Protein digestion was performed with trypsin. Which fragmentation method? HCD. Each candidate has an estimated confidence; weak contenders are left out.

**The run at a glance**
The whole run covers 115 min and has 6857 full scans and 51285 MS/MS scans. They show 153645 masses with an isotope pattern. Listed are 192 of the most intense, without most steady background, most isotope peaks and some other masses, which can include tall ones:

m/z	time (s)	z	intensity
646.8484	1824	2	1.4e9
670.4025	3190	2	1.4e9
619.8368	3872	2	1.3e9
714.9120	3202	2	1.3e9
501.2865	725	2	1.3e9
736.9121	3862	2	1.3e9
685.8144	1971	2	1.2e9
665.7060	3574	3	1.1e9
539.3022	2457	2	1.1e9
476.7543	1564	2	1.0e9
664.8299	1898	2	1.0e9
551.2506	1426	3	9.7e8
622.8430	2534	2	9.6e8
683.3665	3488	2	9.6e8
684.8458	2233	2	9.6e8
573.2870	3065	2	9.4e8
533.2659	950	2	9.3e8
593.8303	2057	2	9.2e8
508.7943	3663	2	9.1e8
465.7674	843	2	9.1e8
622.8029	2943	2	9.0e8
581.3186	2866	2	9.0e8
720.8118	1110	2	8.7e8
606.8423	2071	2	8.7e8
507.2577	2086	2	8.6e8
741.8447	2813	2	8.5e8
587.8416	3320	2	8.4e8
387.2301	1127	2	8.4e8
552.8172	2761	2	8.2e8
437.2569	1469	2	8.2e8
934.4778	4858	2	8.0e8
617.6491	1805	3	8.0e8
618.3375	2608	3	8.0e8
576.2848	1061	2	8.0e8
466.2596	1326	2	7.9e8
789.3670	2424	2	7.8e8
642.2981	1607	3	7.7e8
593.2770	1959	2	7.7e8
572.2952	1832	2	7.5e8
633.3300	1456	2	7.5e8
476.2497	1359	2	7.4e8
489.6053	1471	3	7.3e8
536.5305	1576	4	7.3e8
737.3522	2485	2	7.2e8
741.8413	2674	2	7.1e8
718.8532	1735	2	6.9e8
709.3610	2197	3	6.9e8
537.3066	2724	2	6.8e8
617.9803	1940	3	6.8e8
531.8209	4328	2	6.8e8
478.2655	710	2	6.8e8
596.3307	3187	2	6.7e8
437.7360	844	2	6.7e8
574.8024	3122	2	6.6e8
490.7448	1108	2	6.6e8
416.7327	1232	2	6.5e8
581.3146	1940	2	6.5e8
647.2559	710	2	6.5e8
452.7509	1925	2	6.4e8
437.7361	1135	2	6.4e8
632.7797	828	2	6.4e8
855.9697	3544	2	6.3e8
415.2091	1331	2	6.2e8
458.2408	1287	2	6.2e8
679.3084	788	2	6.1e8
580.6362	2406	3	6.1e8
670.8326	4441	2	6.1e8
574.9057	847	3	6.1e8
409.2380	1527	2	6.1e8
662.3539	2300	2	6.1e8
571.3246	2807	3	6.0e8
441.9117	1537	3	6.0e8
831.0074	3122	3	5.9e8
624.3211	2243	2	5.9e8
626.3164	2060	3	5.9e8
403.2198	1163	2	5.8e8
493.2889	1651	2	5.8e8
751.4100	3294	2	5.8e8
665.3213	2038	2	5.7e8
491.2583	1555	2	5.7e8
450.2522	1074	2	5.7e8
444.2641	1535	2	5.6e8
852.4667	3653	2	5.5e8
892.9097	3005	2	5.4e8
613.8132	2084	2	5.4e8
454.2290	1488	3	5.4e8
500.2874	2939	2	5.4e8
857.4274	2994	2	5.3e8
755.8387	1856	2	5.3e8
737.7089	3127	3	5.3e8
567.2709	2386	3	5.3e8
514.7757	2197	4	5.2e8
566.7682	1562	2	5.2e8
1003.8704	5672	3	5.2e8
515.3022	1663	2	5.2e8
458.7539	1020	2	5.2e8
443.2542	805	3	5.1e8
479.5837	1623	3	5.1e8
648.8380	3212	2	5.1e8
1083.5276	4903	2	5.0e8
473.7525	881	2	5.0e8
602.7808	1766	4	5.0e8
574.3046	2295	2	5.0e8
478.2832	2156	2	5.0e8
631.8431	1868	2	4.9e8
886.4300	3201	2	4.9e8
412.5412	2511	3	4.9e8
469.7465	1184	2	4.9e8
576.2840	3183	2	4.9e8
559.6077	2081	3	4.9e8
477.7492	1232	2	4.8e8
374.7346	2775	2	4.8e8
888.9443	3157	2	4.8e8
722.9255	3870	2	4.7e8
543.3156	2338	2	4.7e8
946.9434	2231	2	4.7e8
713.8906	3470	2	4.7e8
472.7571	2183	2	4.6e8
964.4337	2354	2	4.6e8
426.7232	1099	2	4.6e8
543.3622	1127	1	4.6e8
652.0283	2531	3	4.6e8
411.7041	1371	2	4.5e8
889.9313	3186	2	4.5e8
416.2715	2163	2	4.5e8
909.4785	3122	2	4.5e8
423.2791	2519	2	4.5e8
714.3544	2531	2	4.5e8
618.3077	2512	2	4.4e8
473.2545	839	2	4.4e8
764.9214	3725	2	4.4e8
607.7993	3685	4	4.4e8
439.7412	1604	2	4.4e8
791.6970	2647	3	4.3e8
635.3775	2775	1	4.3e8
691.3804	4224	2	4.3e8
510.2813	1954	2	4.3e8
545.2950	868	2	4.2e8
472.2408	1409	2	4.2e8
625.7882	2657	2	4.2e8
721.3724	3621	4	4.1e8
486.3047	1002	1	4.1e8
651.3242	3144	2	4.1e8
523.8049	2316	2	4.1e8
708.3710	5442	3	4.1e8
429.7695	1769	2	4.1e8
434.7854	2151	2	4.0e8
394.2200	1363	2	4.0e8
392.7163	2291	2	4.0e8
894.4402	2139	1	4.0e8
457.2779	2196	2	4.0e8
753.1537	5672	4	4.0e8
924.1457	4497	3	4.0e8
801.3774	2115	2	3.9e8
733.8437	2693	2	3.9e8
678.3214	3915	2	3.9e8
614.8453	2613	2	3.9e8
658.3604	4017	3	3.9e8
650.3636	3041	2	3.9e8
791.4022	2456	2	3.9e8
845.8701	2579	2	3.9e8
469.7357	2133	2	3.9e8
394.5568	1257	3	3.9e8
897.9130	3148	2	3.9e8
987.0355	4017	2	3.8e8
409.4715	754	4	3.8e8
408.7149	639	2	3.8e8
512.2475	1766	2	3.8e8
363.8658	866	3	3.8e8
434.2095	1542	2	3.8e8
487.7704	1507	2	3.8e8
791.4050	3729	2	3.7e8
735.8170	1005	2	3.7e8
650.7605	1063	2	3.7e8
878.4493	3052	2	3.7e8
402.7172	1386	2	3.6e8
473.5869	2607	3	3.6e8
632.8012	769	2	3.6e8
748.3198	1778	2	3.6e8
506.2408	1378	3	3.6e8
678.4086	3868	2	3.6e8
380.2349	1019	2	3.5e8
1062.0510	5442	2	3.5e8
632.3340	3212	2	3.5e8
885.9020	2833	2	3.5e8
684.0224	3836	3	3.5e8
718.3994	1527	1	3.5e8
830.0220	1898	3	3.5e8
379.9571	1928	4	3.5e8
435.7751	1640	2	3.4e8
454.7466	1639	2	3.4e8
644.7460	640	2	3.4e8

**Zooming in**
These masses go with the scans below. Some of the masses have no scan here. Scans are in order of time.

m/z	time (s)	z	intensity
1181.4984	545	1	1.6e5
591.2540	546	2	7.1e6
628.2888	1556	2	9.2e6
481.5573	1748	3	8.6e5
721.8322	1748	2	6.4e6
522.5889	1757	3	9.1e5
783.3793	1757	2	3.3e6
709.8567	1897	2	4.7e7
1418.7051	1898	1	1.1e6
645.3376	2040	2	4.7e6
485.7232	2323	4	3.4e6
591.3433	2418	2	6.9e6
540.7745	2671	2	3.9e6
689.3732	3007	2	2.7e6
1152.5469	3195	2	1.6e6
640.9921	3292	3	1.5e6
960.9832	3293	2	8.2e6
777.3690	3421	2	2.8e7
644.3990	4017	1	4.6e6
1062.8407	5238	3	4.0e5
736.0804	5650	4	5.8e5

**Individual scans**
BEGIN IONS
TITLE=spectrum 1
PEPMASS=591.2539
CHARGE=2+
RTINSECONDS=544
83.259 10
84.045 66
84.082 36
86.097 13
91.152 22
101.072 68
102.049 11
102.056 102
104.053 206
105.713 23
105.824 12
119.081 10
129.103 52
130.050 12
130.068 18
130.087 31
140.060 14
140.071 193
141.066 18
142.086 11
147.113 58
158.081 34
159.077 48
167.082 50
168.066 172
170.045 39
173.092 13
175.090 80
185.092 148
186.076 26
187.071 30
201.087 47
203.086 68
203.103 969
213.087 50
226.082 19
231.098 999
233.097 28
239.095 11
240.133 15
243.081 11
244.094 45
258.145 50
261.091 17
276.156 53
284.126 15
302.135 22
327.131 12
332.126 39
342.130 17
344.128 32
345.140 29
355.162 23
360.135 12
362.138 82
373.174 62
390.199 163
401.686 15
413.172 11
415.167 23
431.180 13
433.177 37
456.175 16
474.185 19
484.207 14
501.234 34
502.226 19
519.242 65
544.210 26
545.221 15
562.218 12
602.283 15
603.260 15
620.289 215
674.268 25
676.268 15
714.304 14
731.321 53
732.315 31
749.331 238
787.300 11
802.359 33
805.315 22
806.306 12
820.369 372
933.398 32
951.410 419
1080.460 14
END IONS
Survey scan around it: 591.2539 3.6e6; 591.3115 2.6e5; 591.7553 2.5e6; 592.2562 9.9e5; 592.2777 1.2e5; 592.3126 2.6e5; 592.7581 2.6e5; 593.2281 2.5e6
Proposed peptide: TEMAETENEK 99%
Interpreted peaks: 231.098 is b(2), 203.103 is a(2), 951.410 is y(8), 820.369 is y(7), 749.331 is y(6), 620.289 is y(5), 104.053 is imm. M, 390.199 is y(3), 102.056 is imm. E, 362.138 is b(3), 175.090 is int(MA-28), 203.086 is int(MA), 84.045 is imm. E-18, 519.242 is y(4), 373.174 is y(3)-17, 147.113 is y(1), 276.156 is y(2), 731.321 is y(6)-18, 129.103 is y(1)-18, 213.087 is b(2)-18, 258.145 is y(2)-18, 201.087 is int(AE), 244.094 is int(EN), 332.126 is int(EMA), 433.177 is b(4), 84.082 is imm. K-17, 501.234 is y(4)-18, 802.359 is y(7)-18, 933.398 is y(8)-18, 344.128 is b(3)-18, 130.087 is y(1)-17, 345.140 is int(TEN), 233.097 is int(EM-28), 544.210 is b(5)-18, 415.167 is b(4)-18, 302.135 is y(5)-17^2, 474.185 is int(ETEN), 226.082 is int(EN-18), 261.091 is int(EM), 401.686 is y(7)-18^2, 603.260 is y(5)-17, 602.283 is y(5)-18, 1080.460 is y(9), 173.092 is int(AE-28), 431.180 is int(AETE), 327.131 is int(TEN-18), 562.218 is b(5), 243.081 is int(EM-18)

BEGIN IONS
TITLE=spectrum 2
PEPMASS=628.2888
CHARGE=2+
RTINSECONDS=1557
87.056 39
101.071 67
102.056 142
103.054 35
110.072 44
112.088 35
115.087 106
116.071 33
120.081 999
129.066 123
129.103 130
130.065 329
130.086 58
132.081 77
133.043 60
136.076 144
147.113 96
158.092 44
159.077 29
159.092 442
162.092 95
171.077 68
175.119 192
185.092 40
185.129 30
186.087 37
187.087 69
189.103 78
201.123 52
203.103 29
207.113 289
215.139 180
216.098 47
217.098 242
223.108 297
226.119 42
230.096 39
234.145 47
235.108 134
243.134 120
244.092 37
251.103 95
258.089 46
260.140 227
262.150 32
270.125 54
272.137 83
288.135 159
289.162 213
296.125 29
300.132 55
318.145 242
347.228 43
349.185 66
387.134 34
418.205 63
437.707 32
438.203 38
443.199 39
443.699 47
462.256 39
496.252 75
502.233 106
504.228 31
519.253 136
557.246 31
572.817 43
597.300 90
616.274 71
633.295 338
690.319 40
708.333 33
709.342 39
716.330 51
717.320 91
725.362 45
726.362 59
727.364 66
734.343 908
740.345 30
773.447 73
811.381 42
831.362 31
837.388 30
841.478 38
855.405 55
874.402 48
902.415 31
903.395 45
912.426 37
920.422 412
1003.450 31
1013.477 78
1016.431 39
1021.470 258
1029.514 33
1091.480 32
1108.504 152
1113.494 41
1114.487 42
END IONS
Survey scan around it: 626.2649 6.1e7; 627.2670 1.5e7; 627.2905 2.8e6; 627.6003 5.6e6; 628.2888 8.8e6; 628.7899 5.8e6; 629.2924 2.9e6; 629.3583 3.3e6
Proposed peptide: FSTWTNTENR 99%
Interpreted peaks: 120.081 is imm. F, 734.343 is y(6), 159.092 is imm. W, 920.422 is y(7), 633.295 is y(5), 207.113 is a(2), 1021.470 is y(8), 217.098 is b(2)-18, 318.145 is b(3)-18, 260.140 is int(TW-28), 289.162 is y(2), 175.119 is y(1), 288.135 is int(TW), 1108.504 is y(9), 102.056 is imm. E, 519.253 is y(4), 235.108 is b(2), 717.320 is y(6)-17, 272.137 is y(2)-17, 616.274 is y(5)-17, 418.205 is y(3), 270.125 is int(TW-18), 716.330 is y(6)-18, 216.098 is int(TN), 903.395 is y(7)-17, 158.092 is y(1)-17, 87.056 is imm. N, 244.092 is int(EN), 112.088 is imm. R-17, 1091.480 is y(9)-17, 902.415 is y(7)-18, 1003.450 is y(8)-18, 504.228 is b(4)-18

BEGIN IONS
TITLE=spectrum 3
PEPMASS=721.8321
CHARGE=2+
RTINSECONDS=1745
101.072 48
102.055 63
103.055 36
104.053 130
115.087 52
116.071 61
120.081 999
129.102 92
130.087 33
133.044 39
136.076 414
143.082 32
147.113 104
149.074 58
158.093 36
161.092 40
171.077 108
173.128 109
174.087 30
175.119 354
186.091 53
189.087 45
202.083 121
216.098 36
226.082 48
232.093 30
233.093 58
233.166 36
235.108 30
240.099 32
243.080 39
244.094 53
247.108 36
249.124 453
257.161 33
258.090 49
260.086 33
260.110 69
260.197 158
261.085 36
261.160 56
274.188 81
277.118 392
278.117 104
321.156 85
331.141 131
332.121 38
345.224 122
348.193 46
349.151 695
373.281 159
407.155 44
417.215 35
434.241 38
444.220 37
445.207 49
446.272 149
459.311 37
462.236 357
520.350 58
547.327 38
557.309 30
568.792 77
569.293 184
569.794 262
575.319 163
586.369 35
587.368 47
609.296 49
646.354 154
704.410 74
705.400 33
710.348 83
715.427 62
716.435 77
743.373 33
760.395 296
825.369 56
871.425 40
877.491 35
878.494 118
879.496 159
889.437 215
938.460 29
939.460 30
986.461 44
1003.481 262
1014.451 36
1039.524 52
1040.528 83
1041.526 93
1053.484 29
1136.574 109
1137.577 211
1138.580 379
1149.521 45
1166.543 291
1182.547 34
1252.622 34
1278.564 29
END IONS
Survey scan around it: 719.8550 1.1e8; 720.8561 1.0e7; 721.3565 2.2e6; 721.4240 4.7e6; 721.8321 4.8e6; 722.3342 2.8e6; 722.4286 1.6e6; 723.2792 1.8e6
Proposed peptide: FEYNENAETAVR 99%
Interpreted peaks: 120.081 is imm. F, 249.124 is a(2), 136.076 is imm. Y, 277.118 is b(2), 175.119 is y(1), 760.395 is y(7), 1166.543 is y(10), 1003.481 is y(9), 889.437 is y(8), 575.319 is y(5), 646.354 is y(6), 446.272 is y(4), 345.224 is y(3), 274.188 is y(2), 102.055 is imm. E, 244.094 is int(NE), 226.082 is int(NE-18), 1149.521 is y(10)-17, 407.155 is int(EYN), 986.461 is y(9)-17, 871.425 is y(8)-18, 158.093 is y(1)-17, 216.098 is int(NE-28), 257.161 is y(2)-17, 743.373 is y(7)-17, 557.309 is y(5)-18, 1278.564 is y(11)-17

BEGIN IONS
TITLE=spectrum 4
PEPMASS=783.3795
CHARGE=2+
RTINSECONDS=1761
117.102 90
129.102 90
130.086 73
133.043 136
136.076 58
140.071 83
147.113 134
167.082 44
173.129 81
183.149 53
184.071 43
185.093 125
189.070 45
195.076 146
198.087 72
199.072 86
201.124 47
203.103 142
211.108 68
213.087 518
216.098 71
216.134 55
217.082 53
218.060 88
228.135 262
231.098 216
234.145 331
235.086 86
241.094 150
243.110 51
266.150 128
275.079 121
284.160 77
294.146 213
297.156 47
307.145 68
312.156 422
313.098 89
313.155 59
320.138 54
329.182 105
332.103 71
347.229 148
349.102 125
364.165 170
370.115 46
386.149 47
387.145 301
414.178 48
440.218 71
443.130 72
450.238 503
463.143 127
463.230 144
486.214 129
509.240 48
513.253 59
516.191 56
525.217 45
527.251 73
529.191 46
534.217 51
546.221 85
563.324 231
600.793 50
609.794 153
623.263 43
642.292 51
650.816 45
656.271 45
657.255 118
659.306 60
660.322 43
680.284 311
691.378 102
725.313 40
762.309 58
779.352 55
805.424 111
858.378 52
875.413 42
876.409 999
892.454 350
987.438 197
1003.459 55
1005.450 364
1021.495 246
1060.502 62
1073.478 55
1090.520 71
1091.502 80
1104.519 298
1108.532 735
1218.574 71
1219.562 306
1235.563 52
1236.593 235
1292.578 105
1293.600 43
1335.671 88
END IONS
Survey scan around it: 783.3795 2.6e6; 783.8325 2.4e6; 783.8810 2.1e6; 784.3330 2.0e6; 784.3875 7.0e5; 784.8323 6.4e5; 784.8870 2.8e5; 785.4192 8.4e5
Proposed peptide: ETVQSESNQICLSK 99%
Interpreted peaks: 1108.532 is y(10), 213.087 is b(2)-18, 450.238 is y(4), 312.156 is b(3)-18, 892.454 is y(8), 234.145 is y(2), 1219.562 is y(11)-17, 228.135 is int(VQ), 1021.495 is y(9), 1236.593 is y(11), 563.324 is y(5), 231.098 is b(2), 609.794 is y(11)-18^2, 347.229 is y(3), 203.103 is a(2), 147.113 is y(1), 805.424 is y(7), 329.182 is int(TVQ), 691.378 is y(6), 129.102 is y(1)-18, 1335.671 is y(12), 199.072 is int(SE-18), 173.129 is int(TV-28), 1091.502 is y(10)-17, 130.086 is y(1)-17, 527.251 is b(5)-18, 198.087 is int(QS-18), 440.218 is b(4)-18, 1218.574 is y(11)-18, 216.098 is int(QS), 1090.520 is y(10)-18, 216.134 is y(2)-18, 217.082 is int(SE), 243.110 is int(NQ), 201.124 is int(TV)

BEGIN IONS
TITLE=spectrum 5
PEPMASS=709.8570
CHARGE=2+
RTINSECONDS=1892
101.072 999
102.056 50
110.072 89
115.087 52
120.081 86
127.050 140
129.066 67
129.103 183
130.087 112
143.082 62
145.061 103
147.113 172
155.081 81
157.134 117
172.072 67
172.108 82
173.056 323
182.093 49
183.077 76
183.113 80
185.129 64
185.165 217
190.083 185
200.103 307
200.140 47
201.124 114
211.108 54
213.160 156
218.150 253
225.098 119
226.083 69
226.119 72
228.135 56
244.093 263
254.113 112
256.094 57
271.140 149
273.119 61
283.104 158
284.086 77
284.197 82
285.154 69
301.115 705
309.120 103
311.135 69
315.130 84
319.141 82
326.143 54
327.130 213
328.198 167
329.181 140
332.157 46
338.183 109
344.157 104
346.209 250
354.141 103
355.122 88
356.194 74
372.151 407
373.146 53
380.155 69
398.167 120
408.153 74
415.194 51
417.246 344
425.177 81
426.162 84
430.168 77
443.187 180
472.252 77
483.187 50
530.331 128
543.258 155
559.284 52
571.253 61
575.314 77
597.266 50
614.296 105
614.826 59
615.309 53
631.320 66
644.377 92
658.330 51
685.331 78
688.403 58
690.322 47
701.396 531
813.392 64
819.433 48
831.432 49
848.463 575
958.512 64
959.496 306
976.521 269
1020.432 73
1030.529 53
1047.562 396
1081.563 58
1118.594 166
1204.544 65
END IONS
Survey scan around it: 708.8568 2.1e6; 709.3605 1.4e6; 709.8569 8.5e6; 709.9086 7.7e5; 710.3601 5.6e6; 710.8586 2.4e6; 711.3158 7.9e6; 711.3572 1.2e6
Proposed peptide: GDQAAQFGNLAQAK 99%
Interpreted peaks: 101.072 is imm. Q, 301.115 is b(3), 848.463 is y(8), 701.396 is y(7), 372.151 is b(4), 1047.562 is y(10), 417.246 is y(4), 173.056 is b(2), 200.103 is int(QA), 959.496 is y(9)-17, 976.521 is y(9), 244.093 is int(DQ), 218.150 is y(2), 346.209 is y(3), 129.103 is y(1)-18, 443.187 is b(5), 147.113 is y(1), 328.198 is y(3)-18, 1118.594 is y(11), 283.104 is b(3)-18, 271.140 is int(QAA), 329.181 is y(3)-17, 530.331 is y(5), 157.134 is int(LA-28), 201.124 is y(2)-17, 130.087 is y(1)-17, 344.157 is a(4), 354.141 is b(4)-18, 145.061 is a(2), 644.377 is y(6), 355.122 is b(4)-17, 120.081 is imm. F, 426.162 is b(5)-17, 315.130 is int(DQA), 172.108 is int(QA-28), 319.141 is int(FGN), 425.177 is b(5)-18, 284.086 is b(3)-17, 356.194 is int(GNLA), 285.154 is int(GNL), 172.072 is int(GN), 185.129 is int(LA), 143.082 is int(AA), 273.119 is a(3), 571.253 is b(6), 228.135 is int(NL), 1030.529 is y(10)-17, 115.087 is int(AA-28), 415.194 is a(5), 831.432 is y(8)-17, 200.140 is y(2)-18

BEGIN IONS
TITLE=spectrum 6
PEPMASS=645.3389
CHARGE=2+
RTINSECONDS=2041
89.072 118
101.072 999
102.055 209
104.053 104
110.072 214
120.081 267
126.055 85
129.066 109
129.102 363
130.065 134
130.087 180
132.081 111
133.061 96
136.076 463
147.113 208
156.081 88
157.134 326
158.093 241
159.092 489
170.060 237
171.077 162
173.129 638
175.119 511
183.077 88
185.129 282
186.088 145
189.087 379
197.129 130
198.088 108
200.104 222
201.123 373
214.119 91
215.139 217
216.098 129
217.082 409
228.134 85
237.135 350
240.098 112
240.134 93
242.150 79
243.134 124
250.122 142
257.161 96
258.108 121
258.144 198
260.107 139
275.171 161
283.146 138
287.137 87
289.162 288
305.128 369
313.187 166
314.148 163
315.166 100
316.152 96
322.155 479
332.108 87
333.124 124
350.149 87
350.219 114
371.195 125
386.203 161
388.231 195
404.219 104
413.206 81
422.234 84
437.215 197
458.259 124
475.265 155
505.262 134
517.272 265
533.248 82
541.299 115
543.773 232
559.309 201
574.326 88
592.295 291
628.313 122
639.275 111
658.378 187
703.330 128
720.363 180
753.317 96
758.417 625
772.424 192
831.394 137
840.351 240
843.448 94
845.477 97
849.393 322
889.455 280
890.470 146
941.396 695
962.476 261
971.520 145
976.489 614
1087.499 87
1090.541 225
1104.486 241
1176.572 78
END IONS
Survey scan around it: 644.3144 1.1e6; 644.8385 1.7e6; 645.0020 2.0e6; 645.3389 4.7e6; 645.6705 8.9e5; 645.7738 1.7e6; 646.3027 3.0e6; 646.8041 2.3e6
Proposed peptide: LAQSMIQEVGGR at M+1 90%
Interpreted peaks: 101.072 is imm. Q, 758.417 is y(7), 976.489 is y(9), 175.119 is y(1), 157.134 is a(2), 289.162 is y(3), 185.129 is b(2), 889.455 is y(8), 517.272 is y(5), 158.093 is y(1)-17, 543.773 is y(10)-18^2, 102.055 is imm. E, 388.231 is y(4), 313.187 is b(3), 371.195 is y(7)-17^2, 104.053 is imm. M, 214.119 is int(VGG), 287.137 is int(AQS)
Further peaks fit a co-eluting peptide: KSEITVNAQLEQSTEQK (3+, m/z 645.00): 147.113 is y(1), 275.171 is y(2), 458.259 is b(4), 505.262 is y(4), 559.309 is b(5), 592.295 is y(5), 658.378 is b(6), 772.424 is b(7), 849.393 is y(7), 962.476 is y(8), 971.520 is b(9), 1090.541 is y(9)

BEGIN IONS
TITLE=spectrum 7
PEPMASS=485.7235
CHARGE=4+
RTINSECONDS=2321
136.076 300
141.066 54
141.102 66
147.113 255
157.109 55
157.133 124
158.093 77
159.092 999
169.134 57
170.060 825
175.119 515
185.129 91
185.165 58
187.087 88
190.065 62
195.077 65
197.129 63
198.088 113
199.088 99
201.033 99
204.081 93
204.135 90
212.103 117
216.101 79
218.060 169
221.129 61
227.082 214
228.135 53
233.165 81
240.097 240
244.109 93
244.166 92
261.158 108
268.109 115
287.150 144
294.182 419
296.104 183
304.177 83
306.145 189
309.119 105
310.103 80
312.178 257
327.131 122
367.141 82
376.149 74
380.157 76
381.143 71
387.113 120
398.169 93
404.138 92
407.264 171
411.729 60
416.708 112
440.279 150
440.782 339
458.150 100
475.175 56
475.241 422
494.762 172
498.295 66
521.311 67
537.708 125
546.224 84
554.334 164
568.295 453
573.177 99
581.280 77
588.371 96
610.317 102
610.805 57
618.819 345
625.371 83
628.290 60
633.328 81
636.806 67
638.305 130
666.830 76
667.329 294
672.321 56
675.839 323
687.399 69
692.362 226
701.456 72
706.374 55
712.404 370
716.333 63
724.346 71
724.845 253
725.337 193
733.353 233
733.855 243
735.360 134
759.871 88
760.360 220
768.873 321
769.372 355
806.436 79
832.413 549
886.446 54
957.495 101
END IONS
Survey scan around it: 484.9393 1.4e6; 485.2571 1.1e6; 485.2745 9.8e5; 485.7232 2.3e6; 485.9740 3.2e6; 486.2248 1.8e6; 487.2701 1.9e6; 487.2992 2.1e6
Proposed peptide: WGC(+57.02)ADNTFRPPYYHR 99%
Interpreted peaks: 159.092 is imm. W, 832.413 is y(6), 175.119 is y(1), 568.295 is y(8)^2, 475.241 is y(3), 769.372 is y(12)^2 M+1, 618.819 is y(9)^2, 675.839 is y(10)^2, 768.873 is y(12)^2, 136.076 is imm. Y, 667.329 is y(10)-17^2, 312.178 is y(2), 724.845 is y(11)-17^2, 733.855 is y(11)^2 M+1, 733.353 is y(11)^2, 760.360 is y(12)-17^2, 494.762 is y(7)^2, 218.060 is int(GC(+57.02)), 735.360 is y(5), 638.305 is y(4), 416.708 is y(6)^2, 244.109 is b(2), 404.138 is b(3), 759.871 is y(12)-18^2, 546.224 is b(9)-17^2, 304.177 is int(FR), 158.093 is y(1)-17, 666.830 is y(10)-18^2, 376.149 is a(3), 724.346 is y(11)-18^2, 190.065 is int(GC(+57.02)-28), 475.175 is b(4), 157.109 is y(1)-18

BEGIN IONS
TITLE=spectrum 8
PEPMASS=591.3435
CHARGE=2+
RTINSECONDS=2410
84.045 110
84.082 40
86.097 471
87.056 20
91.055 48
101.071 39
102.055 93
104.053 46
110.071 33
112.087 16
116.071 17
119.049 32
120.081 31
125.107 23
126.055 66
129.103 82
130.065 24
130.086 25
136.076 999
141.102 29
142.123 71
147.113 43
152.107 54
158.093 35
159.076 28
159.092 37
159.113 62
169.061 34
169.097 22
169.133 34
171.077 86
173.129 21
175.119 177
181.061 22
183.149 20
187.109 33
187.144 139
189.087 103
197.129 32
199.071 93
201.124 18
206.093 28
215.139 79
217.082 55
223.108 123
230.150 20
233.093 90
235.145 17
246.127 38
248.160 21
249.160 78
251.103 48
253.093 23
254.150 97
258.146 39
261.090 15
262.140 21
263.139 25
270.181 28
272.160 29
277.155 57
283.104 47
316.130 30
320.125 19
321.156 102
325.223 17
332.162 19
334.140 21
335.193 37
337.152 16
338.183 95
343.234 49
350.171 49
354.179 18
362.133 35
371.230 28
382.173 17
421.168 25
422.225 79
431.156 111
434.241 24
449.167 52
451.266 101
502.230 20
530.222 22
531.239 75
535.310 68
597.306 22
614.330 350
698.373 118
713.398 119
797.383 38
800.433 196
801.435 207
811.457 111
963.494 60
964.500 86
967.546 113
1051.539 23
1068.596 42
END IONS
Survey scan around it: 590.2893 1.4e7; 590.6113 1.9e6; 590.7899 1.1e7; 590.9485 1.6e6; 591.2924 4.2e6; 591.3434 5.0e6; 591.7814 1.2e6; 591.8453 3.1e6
Proposed peptide: LTGVIYLSSTK 99%
Interpreted peaks: 136.076 is imm. Y, 86.097 is imm. L/I, 187.144 is a(2), 698.373 is y(6), 967.546 is y(9), 811.457 is y(7), 254.150 is b(3)-18, 129.103 is y(1)-18, 215.139 is b(2), 422.225 is y(4), 535.310 is y(5), 343.234 is a(4), 147.113 is y(1), 1068.596 is y(10), 84.082 is imm. K-17, 258.146 is int(TGV), 335.193 is y(3), 197.129 is b(2)-18, 272.160 is b(3), 270.181 is int(GVI), 371.230 is b(4), 130.086 is y(1)-17, 248.160 is y(2), 230.150 is y(2)-18
Further peaks fit a co-eluting peptide: ESYSVYIYR (2+, m/z 590.29): 175.119 is y(1), 217.082 is b(2), 338.183 is y(2), 451.266 is y(3), 614.330 is y(4), 713.398 is y(5), 800.433 is y(6), 963.494 is y(7)

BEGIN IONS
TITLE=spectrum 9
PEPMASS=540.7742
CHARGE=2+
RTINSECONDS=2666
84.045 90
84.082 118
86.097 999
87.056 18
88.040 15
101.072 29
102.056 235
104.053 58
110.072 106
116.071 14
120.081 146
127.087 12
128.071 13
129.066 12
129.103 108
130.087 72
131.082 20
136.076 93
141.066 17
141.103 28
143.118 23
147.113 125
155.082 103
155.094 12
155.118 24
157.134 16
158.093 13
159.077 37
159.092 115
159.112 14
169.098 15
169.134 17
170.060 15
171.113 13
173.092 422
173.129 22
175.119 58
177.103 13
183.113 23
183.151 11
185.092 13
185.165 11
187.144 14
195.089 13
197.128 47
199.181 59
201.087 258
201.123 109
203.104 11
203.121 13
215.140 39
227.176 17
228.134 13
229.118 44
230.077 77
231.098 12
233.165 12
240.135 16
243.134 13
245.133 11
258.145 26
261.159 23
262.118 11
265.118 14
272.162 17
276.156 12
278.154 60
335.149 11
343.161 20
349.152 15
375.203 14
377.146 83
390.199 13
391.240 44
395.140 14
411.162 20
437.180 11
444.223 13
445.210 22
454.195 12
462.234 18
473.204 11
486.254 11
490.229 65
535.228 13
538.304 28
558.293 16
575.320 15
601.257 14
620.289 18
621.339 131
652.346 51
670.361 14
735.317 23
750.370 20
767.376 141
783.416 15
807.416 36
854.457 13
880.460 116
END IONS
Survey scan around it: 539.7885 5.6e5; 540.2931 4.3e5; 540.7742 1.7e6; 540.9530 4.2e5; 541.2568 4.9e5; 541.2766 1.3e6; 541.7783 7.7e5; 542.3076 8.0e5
Proposed peptide: AELN(+0.98)NFLMK 95%
Interpreted peaks: 86.097 is imm. L/I, 173.092 is a(2), 201.087 is b(2), 102.056 is imm. E, 120.081 is imm. F, 767.376 is y(6), 147.113 is y(1), 84.082 is imm. K-17, 880.460 is y(7), 201.123 is int(LN(+0.98)-28), 129.103 is y(1)-18, 84.045 is imm. E-18, 377.146 is int(N(+0.98)NF), 230.077 is int(N(+0.98)N), 130.087 is y(1)-17, 490.229 is int(LN(+0.98)NF), 278.154 is y(2), 104.053 is imm. M, 652.346 is y(5), 229.118 is int(LN(+0.98)), 391.240 is y(3), 215.140 is int(EL-28), 538.304 is y(4), 261.159 is int(FL), 343.161 is int(LN(+0.98)N), 87.056 is imm. N, 375.203 is int(NFL), 243.134 is int(EL), 233.165 is int(FL-28), 262.118 is int(NF), 245.133 is int(LM)

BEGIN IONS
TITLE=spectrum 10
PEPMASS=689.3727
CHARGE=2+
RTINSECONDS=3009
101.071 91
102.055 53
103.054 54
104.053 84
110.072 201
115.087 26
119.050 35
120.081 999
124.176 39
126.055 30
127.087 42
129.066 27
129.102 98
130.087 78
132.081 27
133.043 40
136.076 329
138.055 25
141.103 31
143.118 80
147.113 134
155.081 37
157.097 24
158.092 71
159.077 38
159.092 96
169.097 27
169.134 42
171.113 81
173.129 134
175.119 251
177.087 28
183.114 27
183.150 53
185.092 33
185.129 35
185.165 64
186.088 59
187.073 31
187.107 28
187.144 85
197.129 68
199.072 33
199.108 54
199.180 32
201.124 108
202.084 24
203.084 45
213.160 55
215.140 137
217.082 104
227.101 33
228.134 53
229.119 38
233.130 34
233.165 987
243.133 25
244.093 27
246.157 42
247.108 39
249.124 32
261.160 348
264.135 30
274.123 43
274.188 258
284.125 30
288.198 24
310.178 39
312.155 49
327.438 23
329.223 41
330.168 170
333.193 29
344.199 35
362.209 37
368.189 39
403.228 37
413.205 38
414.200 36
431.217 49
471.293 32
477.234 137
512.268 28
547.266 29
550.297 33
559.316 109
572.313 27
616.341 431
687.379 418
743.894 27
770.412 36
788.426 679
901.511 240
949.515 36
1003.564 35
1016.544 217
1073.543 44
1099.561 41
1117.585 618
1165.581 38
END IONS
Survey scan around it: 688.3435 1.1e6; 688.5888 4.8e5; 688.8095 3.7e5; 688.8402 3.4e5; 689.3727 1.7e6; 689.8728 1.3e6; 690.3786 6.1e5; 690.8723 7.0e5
Proposed peptide: FITDLTAGGVEVR 99%
Interpreted peaks: 120.081 is imm. F, 233.165 is a(2), 788.426 is y(8), 1117.585 is y(11), 616.341 is y(6), 687.379 is y(7), 261.160 is b(2), 274.188 is y(2), 175.119 is y(1), 901.511 is y(9), 1016.544 is y(10), 330.168 is int(ITD), 215.140 is int(IT), 477.234 is b(4), 559.316 is y(5), 201.124 is int(DL-28), 217.082 is int(TD), 129.102 is int(GV-28), 101.071 is int(AG-28), 187.144 is int(IT-28), 158.092 is y(1)-17, 197.129 is int(IT-18), 186.088 is int(AGG), 102.055 is imm. E, 431.217 is int(TDLT), 312.155 is int(ITD-18), 229.119 is int(DL), 403.228 is y(3), 362.209 is b(3), 770.412 is y(8)-18, 199.072 is int(TD-18), 550.297 is y(11)-18^2, 572.313 is b(5)-18, 129.066 is int(AG), 157.097 is int(GV)

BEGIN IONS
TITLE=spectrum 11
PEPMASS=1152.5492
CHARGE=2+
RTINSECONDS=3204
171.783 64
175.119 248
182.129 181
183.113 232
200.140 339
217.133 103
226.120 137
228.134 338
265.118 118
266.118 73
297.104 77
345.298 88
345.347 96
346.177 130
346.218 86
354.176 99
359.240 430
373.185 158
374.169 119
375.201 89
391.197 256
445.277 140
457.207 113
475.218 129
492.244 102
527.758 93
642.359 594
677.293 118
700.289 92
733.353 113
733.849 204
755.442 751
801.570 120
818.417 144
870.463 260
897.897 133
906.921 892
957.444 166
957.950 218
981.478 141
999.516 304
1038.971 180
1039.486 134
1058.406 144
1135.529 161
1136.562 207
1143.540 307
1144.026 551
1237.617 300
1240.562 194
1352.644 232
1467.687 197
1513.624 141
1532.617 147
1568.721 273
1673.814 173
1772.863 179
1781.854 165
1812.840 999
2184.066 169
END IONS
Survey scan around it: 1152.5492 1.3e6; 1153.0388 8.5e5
Proposed peptide: QVYTPFTDDTHEDLPADIAR 99%
Interpreted peaks: 1812.840 is y(16), 906.921 is y(16)^2, 755.442 is y(7), 642.359 is y(6), 1144.026 is precursor-17^2, 359.240 is y(3), 200.140 is a(2), 228.134 is b(2), 1143.540 is precursor-18^2, 999.516 is y(9), 1237.617 is y(11), 1568.721 is y(14), 870.463 is y(8), 391.197 is b(3), 175.119 is y(1), 1352.644 is y(12), 957.950 is y(17)^2 M+1, 1136.562 is y(10), 1467.687 is y(13), 1038.971 is y(18)^2, 957.444 is y(17)^2, 373.185 is b(3)-18, 1532.617 is b(13)-17, 346.177 is int(TPF), 475.218 is b(4)-17, 374.169 is b(3)-17, 265.118 is int(YT), 492.244 is b(4)

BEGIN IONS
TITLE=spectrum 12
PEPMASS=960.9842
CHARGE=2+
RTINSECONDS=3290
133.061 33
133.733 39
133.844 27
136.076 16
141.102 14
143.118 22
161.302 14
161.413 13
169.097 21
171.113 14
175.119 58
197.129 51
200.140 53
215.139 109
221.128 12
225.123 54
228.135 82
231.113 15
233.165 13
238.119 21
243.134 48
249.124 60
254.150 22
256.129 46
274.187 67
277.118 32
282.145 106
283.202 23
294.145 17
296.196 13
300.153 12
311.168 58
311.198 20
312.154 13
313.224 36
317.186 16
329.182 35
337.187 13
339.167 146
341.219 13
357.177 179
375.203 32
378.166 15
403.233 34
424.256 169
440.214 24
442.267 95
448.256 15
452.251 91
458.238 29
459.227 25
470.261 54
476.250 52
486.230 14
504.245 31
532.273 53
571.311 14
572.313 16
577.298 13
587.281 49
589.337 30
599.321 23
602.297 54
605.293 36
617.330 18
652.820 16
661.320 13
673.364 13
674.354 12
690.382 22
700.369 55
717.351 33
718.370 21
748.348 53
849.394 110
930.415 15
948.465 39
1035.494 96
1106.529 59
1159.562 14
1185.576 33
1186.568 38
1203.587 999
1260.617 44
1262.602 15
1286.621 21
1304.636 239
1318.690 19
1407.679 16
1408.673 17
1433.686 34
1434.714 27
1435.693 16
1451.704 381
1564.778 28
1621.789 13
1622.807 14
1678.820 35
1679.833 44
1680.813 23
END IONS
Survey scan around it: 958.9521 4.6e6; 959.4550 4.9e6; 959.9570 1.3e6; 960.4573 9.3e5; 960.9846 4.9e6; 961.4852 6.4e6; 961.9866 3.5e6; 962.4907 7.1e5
Proposed peptide: EIGGIFTPASVTSEEEVR 99%
Interpreted peaks: 1203.587 is y(11), 1451.704 is y(13), 1304.636 is y(12), 357.177 is b(4), 339.167 is b(4)-18, 849.394 is y(7), 215.139 is a(2), 282.145 is b(3)-18, 1035.494 is y(9), 442.267 is a(5), 452.251 is b(5)-18, 228.135 is int(IGG), 274.187 is y(2), 249.124 is int(FT), 1106.529 is y(10), 175.119 is y(1), 700.369 is b(7)-18, 225.123 is b(2)-18, 602.297 is y(11)^2, 470.261 is b(5), 532.273 is y(4), 748.348 is y(6), 243.134 is b(2), 256.129 is int(PAS), 1679.833 is y(16) M+1, 948.465 is y(8), 1186.568 is y(11)-17, 1678.820 is y(16), 329.182 is a(4), 403.233 is y(3), 1433.686 is y(13)-18, 717.351 is y(13)-18^2, 1185.576 is y(11)-18, 375.203 is int(GGIF), 589.337 is a(6), 1564.778 is y(14), 599.321 is b(6)-18, 143.118 is int(IG-28), 238.119 is int(PAS-18), 169.097 is int(PA), 1286.621 is y(12)-18, 617.330 is b(6), 652.820 is y(12)^2, 231.113 is int(FT-18), 141.102 is int(PA-28), 171.113 is int(IG), 661.320 is y(5), 341.219 is int(IGGI), 221.128 is int(FT-28), 300.153 is b(3)

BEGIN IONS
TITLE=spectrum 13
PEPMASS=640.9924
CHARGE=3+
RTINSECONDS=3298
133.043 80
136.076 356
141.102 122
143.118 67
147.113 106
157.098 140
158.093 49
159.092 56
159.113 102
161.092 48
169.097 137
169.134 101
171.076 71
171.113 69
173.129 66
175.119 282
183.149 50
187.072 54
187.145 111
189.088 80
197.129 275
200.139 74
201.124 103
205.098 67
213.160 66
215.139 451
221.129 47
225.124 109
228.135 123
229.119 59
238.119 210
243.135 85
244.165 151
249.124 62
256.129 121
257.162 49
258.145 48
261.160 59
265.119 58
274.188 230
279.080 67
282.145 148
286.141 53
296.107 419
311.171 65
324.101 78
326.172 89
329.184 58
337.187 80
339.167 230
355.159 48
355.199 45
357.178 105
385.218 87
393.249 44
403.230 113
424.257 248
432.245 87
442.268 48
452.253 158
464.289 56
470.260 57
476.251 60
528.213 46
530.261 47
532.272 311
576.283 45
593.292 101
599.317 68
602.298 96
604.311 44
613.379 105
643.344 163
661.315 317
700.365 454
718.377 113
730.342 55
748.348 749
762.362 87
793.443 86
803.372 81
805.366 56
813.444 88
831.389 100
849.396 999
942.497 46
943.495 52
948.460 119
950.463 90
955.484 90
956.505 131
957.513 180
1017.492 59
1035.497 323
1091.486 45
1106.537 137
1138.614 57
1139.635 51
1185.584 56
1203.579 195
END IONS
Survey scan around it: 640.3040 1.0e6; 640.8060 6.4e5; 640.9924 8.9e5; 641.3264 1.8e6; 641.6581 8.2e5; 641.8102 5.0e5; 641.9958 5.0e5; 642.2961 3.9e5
The same neutral mass as scan 12, in a different charge state and at about the same time. Shared peaks include scan 12's y(5), y(6), y(7), y(8), y(9), y(10), y(11) and y(11)^2.
Proposed peptide: EIGGIFTPASVTSEEEVR 99%
Interpreted peaks: 849.396 is y(7), 748.348 is y(6), 700.365 is b(7)-18, 215.139 is a(2), 1035.497 is y(9), 661.315 is y(5), 532.272 is y(4), 175.119 is y(1), 339.167 is b(4)-18, 274.188 is y(2), 238.119 is int(PAS-18), 1203.579 is y(11), 452.253 is b(5)-18, 282.145 is b(3)-18, 169.097 is int(PA), 1106.537 is y(10), 228.135 is int(IGG), 141.102 is int(PA-28), 256.129 is int(PAS), 948.460 is y(8), 718.377 is b(7), 403.230 is y(3), 225.124 is b(2)-18, 357.178 is b(4), 201.124 is int(VT), 593.292 is y(11)-18^2, 831.389 is y(7)-18, 602.298 is y(11)^2, 955.484 is b(10)-18, 385.218 is y(3)-18, 243.135 is b(2), 189.088 is int(TS), 171.076 is int(TS-18), 171.113 is int(IG), 599.317 is b(6)-18, 143.118 is int(IG-28), 173.129 is int(VT-28), 249.124 is int(FT), 261.160 is int(IF), 1017.492 is y(9)-18, 229.119 is int(EV), 329.184 is a(4), 470.260 is b(5), 1185.584 is y(11)-18, 730.342 is y(6)-18, 158.093 is y(1)-17, 257.162 is y(2)-17, 258.145 is int(ASV), 442.268 is a(5), 161.092 is int(TS-28), 221.129 is int(FT-28), 355.199 is int(PASV)

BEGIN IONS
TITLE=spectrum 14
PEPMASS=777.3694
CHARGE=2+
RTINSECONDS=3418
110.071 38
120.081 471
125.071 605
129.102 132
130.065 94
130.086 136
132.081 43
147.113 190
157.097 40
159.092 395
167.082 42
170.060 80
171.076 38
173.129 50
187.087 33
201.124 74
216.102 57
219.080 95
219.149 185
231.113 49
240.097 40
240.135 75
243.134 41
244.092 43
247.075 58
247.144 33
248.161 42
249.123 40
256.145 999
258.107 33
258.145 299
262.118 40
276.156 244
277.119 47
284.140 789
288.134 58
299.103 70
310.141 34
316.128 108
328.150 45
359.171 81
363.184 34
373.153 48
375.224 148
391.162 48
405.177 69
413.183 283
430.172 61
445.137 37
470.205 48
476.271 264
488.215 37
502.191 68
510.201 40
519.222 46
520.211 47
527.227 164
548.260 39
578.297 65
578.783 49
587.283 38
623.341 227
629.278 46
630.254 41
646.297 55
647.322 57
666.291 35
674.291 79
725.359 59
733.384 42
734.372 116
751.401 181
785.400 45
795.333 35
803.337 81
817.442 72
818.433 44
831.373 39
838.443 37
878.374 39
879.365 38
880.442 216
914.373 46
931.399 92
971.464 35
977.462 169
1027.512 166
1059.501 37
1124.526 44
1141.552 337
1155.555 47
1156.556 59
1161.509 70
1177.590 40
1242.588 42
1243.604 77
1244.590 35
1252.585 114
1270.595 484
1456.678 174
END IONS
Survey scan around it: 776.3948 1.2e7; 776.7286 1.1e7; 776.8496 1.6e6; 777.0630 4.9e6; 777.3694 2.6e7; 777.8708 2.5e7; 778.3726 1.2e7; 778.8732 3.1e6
Proposed peptide: PWENFEQFTVEK 99%
Interpreted peaks: 256.145 is a(2), 284.140 is b(2), 1270.595 is y(10), 120.081 is imm. F, 159.092 is imm. W, 1141.552 is y(9), 258.145 is y(2)-18, 413.183 is b(3), 476.271 is y(4), 276.156 is y(2), 623.341 is y(5), 880.442 is y(7), 147.113 is y(1), 751.401 is y(6), 1456.678 is y(11), 1027.512 is y(8), 527.227 is b(4), 375.224 is y(3), 130.086 is y(1)-17, 129.102 is y(1)-18, 734.372 is y(6)-17, 1252.585 is y(10)-18, 316.128 is int(WE), 931.399 is b(7), 803.337 is b(6), 674.291 is b(5), 201.124 is int(TV), 1161.509 is b(9)-18, 405.177 is int(FEQ), 430.172 is int(WEN), 288.134 is int(WE-28), 646.297 is a(5), 173.129 is int(TV-28), 231.113 is int(FT-18), 391.162 is int(ENF), 373.153 is int(ENF-18), 277.119 is int(FE), 914.373 is b(7)-17, 519.222 is int(NFEQ), 1124.526 is y(9)-17, 244.092 is int(EN), 733.384 is y(6)-18, 249.123 is int(FT), 240.097 is int(EQ-18), 262.118 is int(NF), 510.201 is b(4)-17, 258.107 is int(EQ)

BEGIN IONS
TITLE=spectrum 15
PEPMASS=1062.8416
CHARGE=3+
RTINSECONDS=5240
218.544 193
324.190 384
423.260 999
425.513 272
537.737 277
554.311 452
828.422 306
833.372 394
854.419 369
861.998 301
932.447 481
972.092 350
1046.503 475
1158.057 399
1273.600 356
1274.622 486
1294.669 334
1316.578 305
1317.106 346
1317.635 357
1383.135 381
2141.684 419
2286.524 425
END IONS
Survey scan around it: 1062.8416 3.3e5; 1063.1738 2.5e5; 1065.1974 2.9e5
Proposed peptide: none found

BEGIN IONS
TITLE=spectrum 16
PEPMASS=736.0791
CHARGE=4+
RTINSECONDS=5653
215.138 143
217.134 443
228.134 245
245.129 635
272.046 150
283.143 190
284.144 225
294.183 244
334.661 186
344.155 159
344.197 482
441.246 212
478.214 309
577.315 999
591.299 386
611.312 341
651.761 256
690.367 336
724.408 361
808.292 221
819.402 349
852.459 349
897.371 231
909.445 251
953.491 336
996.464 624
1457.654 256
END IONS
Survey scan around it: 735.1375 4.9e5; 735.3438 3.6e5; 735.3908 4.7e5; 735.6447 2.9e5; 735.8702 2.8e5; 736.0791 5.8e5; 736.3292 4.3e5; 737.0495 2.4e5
Proposed peptide: no confident match

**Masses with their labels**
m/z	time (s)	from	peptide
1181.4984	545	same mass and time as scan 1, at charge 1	TEMAETENEK
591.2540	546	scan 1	TEMAETENEK
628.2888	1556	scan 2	FSTWTNTENR
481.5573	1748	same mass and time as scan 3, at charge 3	FEYNENAETAVR
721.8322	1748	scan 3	FEYNENAETAVR
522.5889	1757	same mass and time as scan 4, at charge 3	ETVQSESNQICLSK
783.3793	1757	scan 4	ETVQSESNQICLSK
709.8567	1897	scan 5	GDQAAQFGNLAQAK
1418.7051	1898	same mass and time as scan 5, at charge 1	GDQAAQFGNLAQAK
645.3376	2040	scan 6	LAQSMIQEVGGR at M+1
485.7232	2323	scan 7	WGC(+57.02)ADNTFRPPYYHR
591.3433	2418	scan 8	LTGVIYLSSTK
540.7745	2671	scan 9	AELN(+0.98)NFLMK
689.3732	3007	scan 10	FITDLTAGGVEVR
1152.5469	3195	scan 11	QVYTPFTDDTHEDLPADIAR
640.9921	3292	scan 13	EIGGIFTPASVTSEEEVR
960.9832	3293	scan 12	EIGGIFTPASVTSEEEVR
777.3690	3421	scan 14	PWENFEQFTVEK
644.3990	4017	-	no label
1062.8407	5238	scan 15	no label
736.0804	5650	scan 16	no label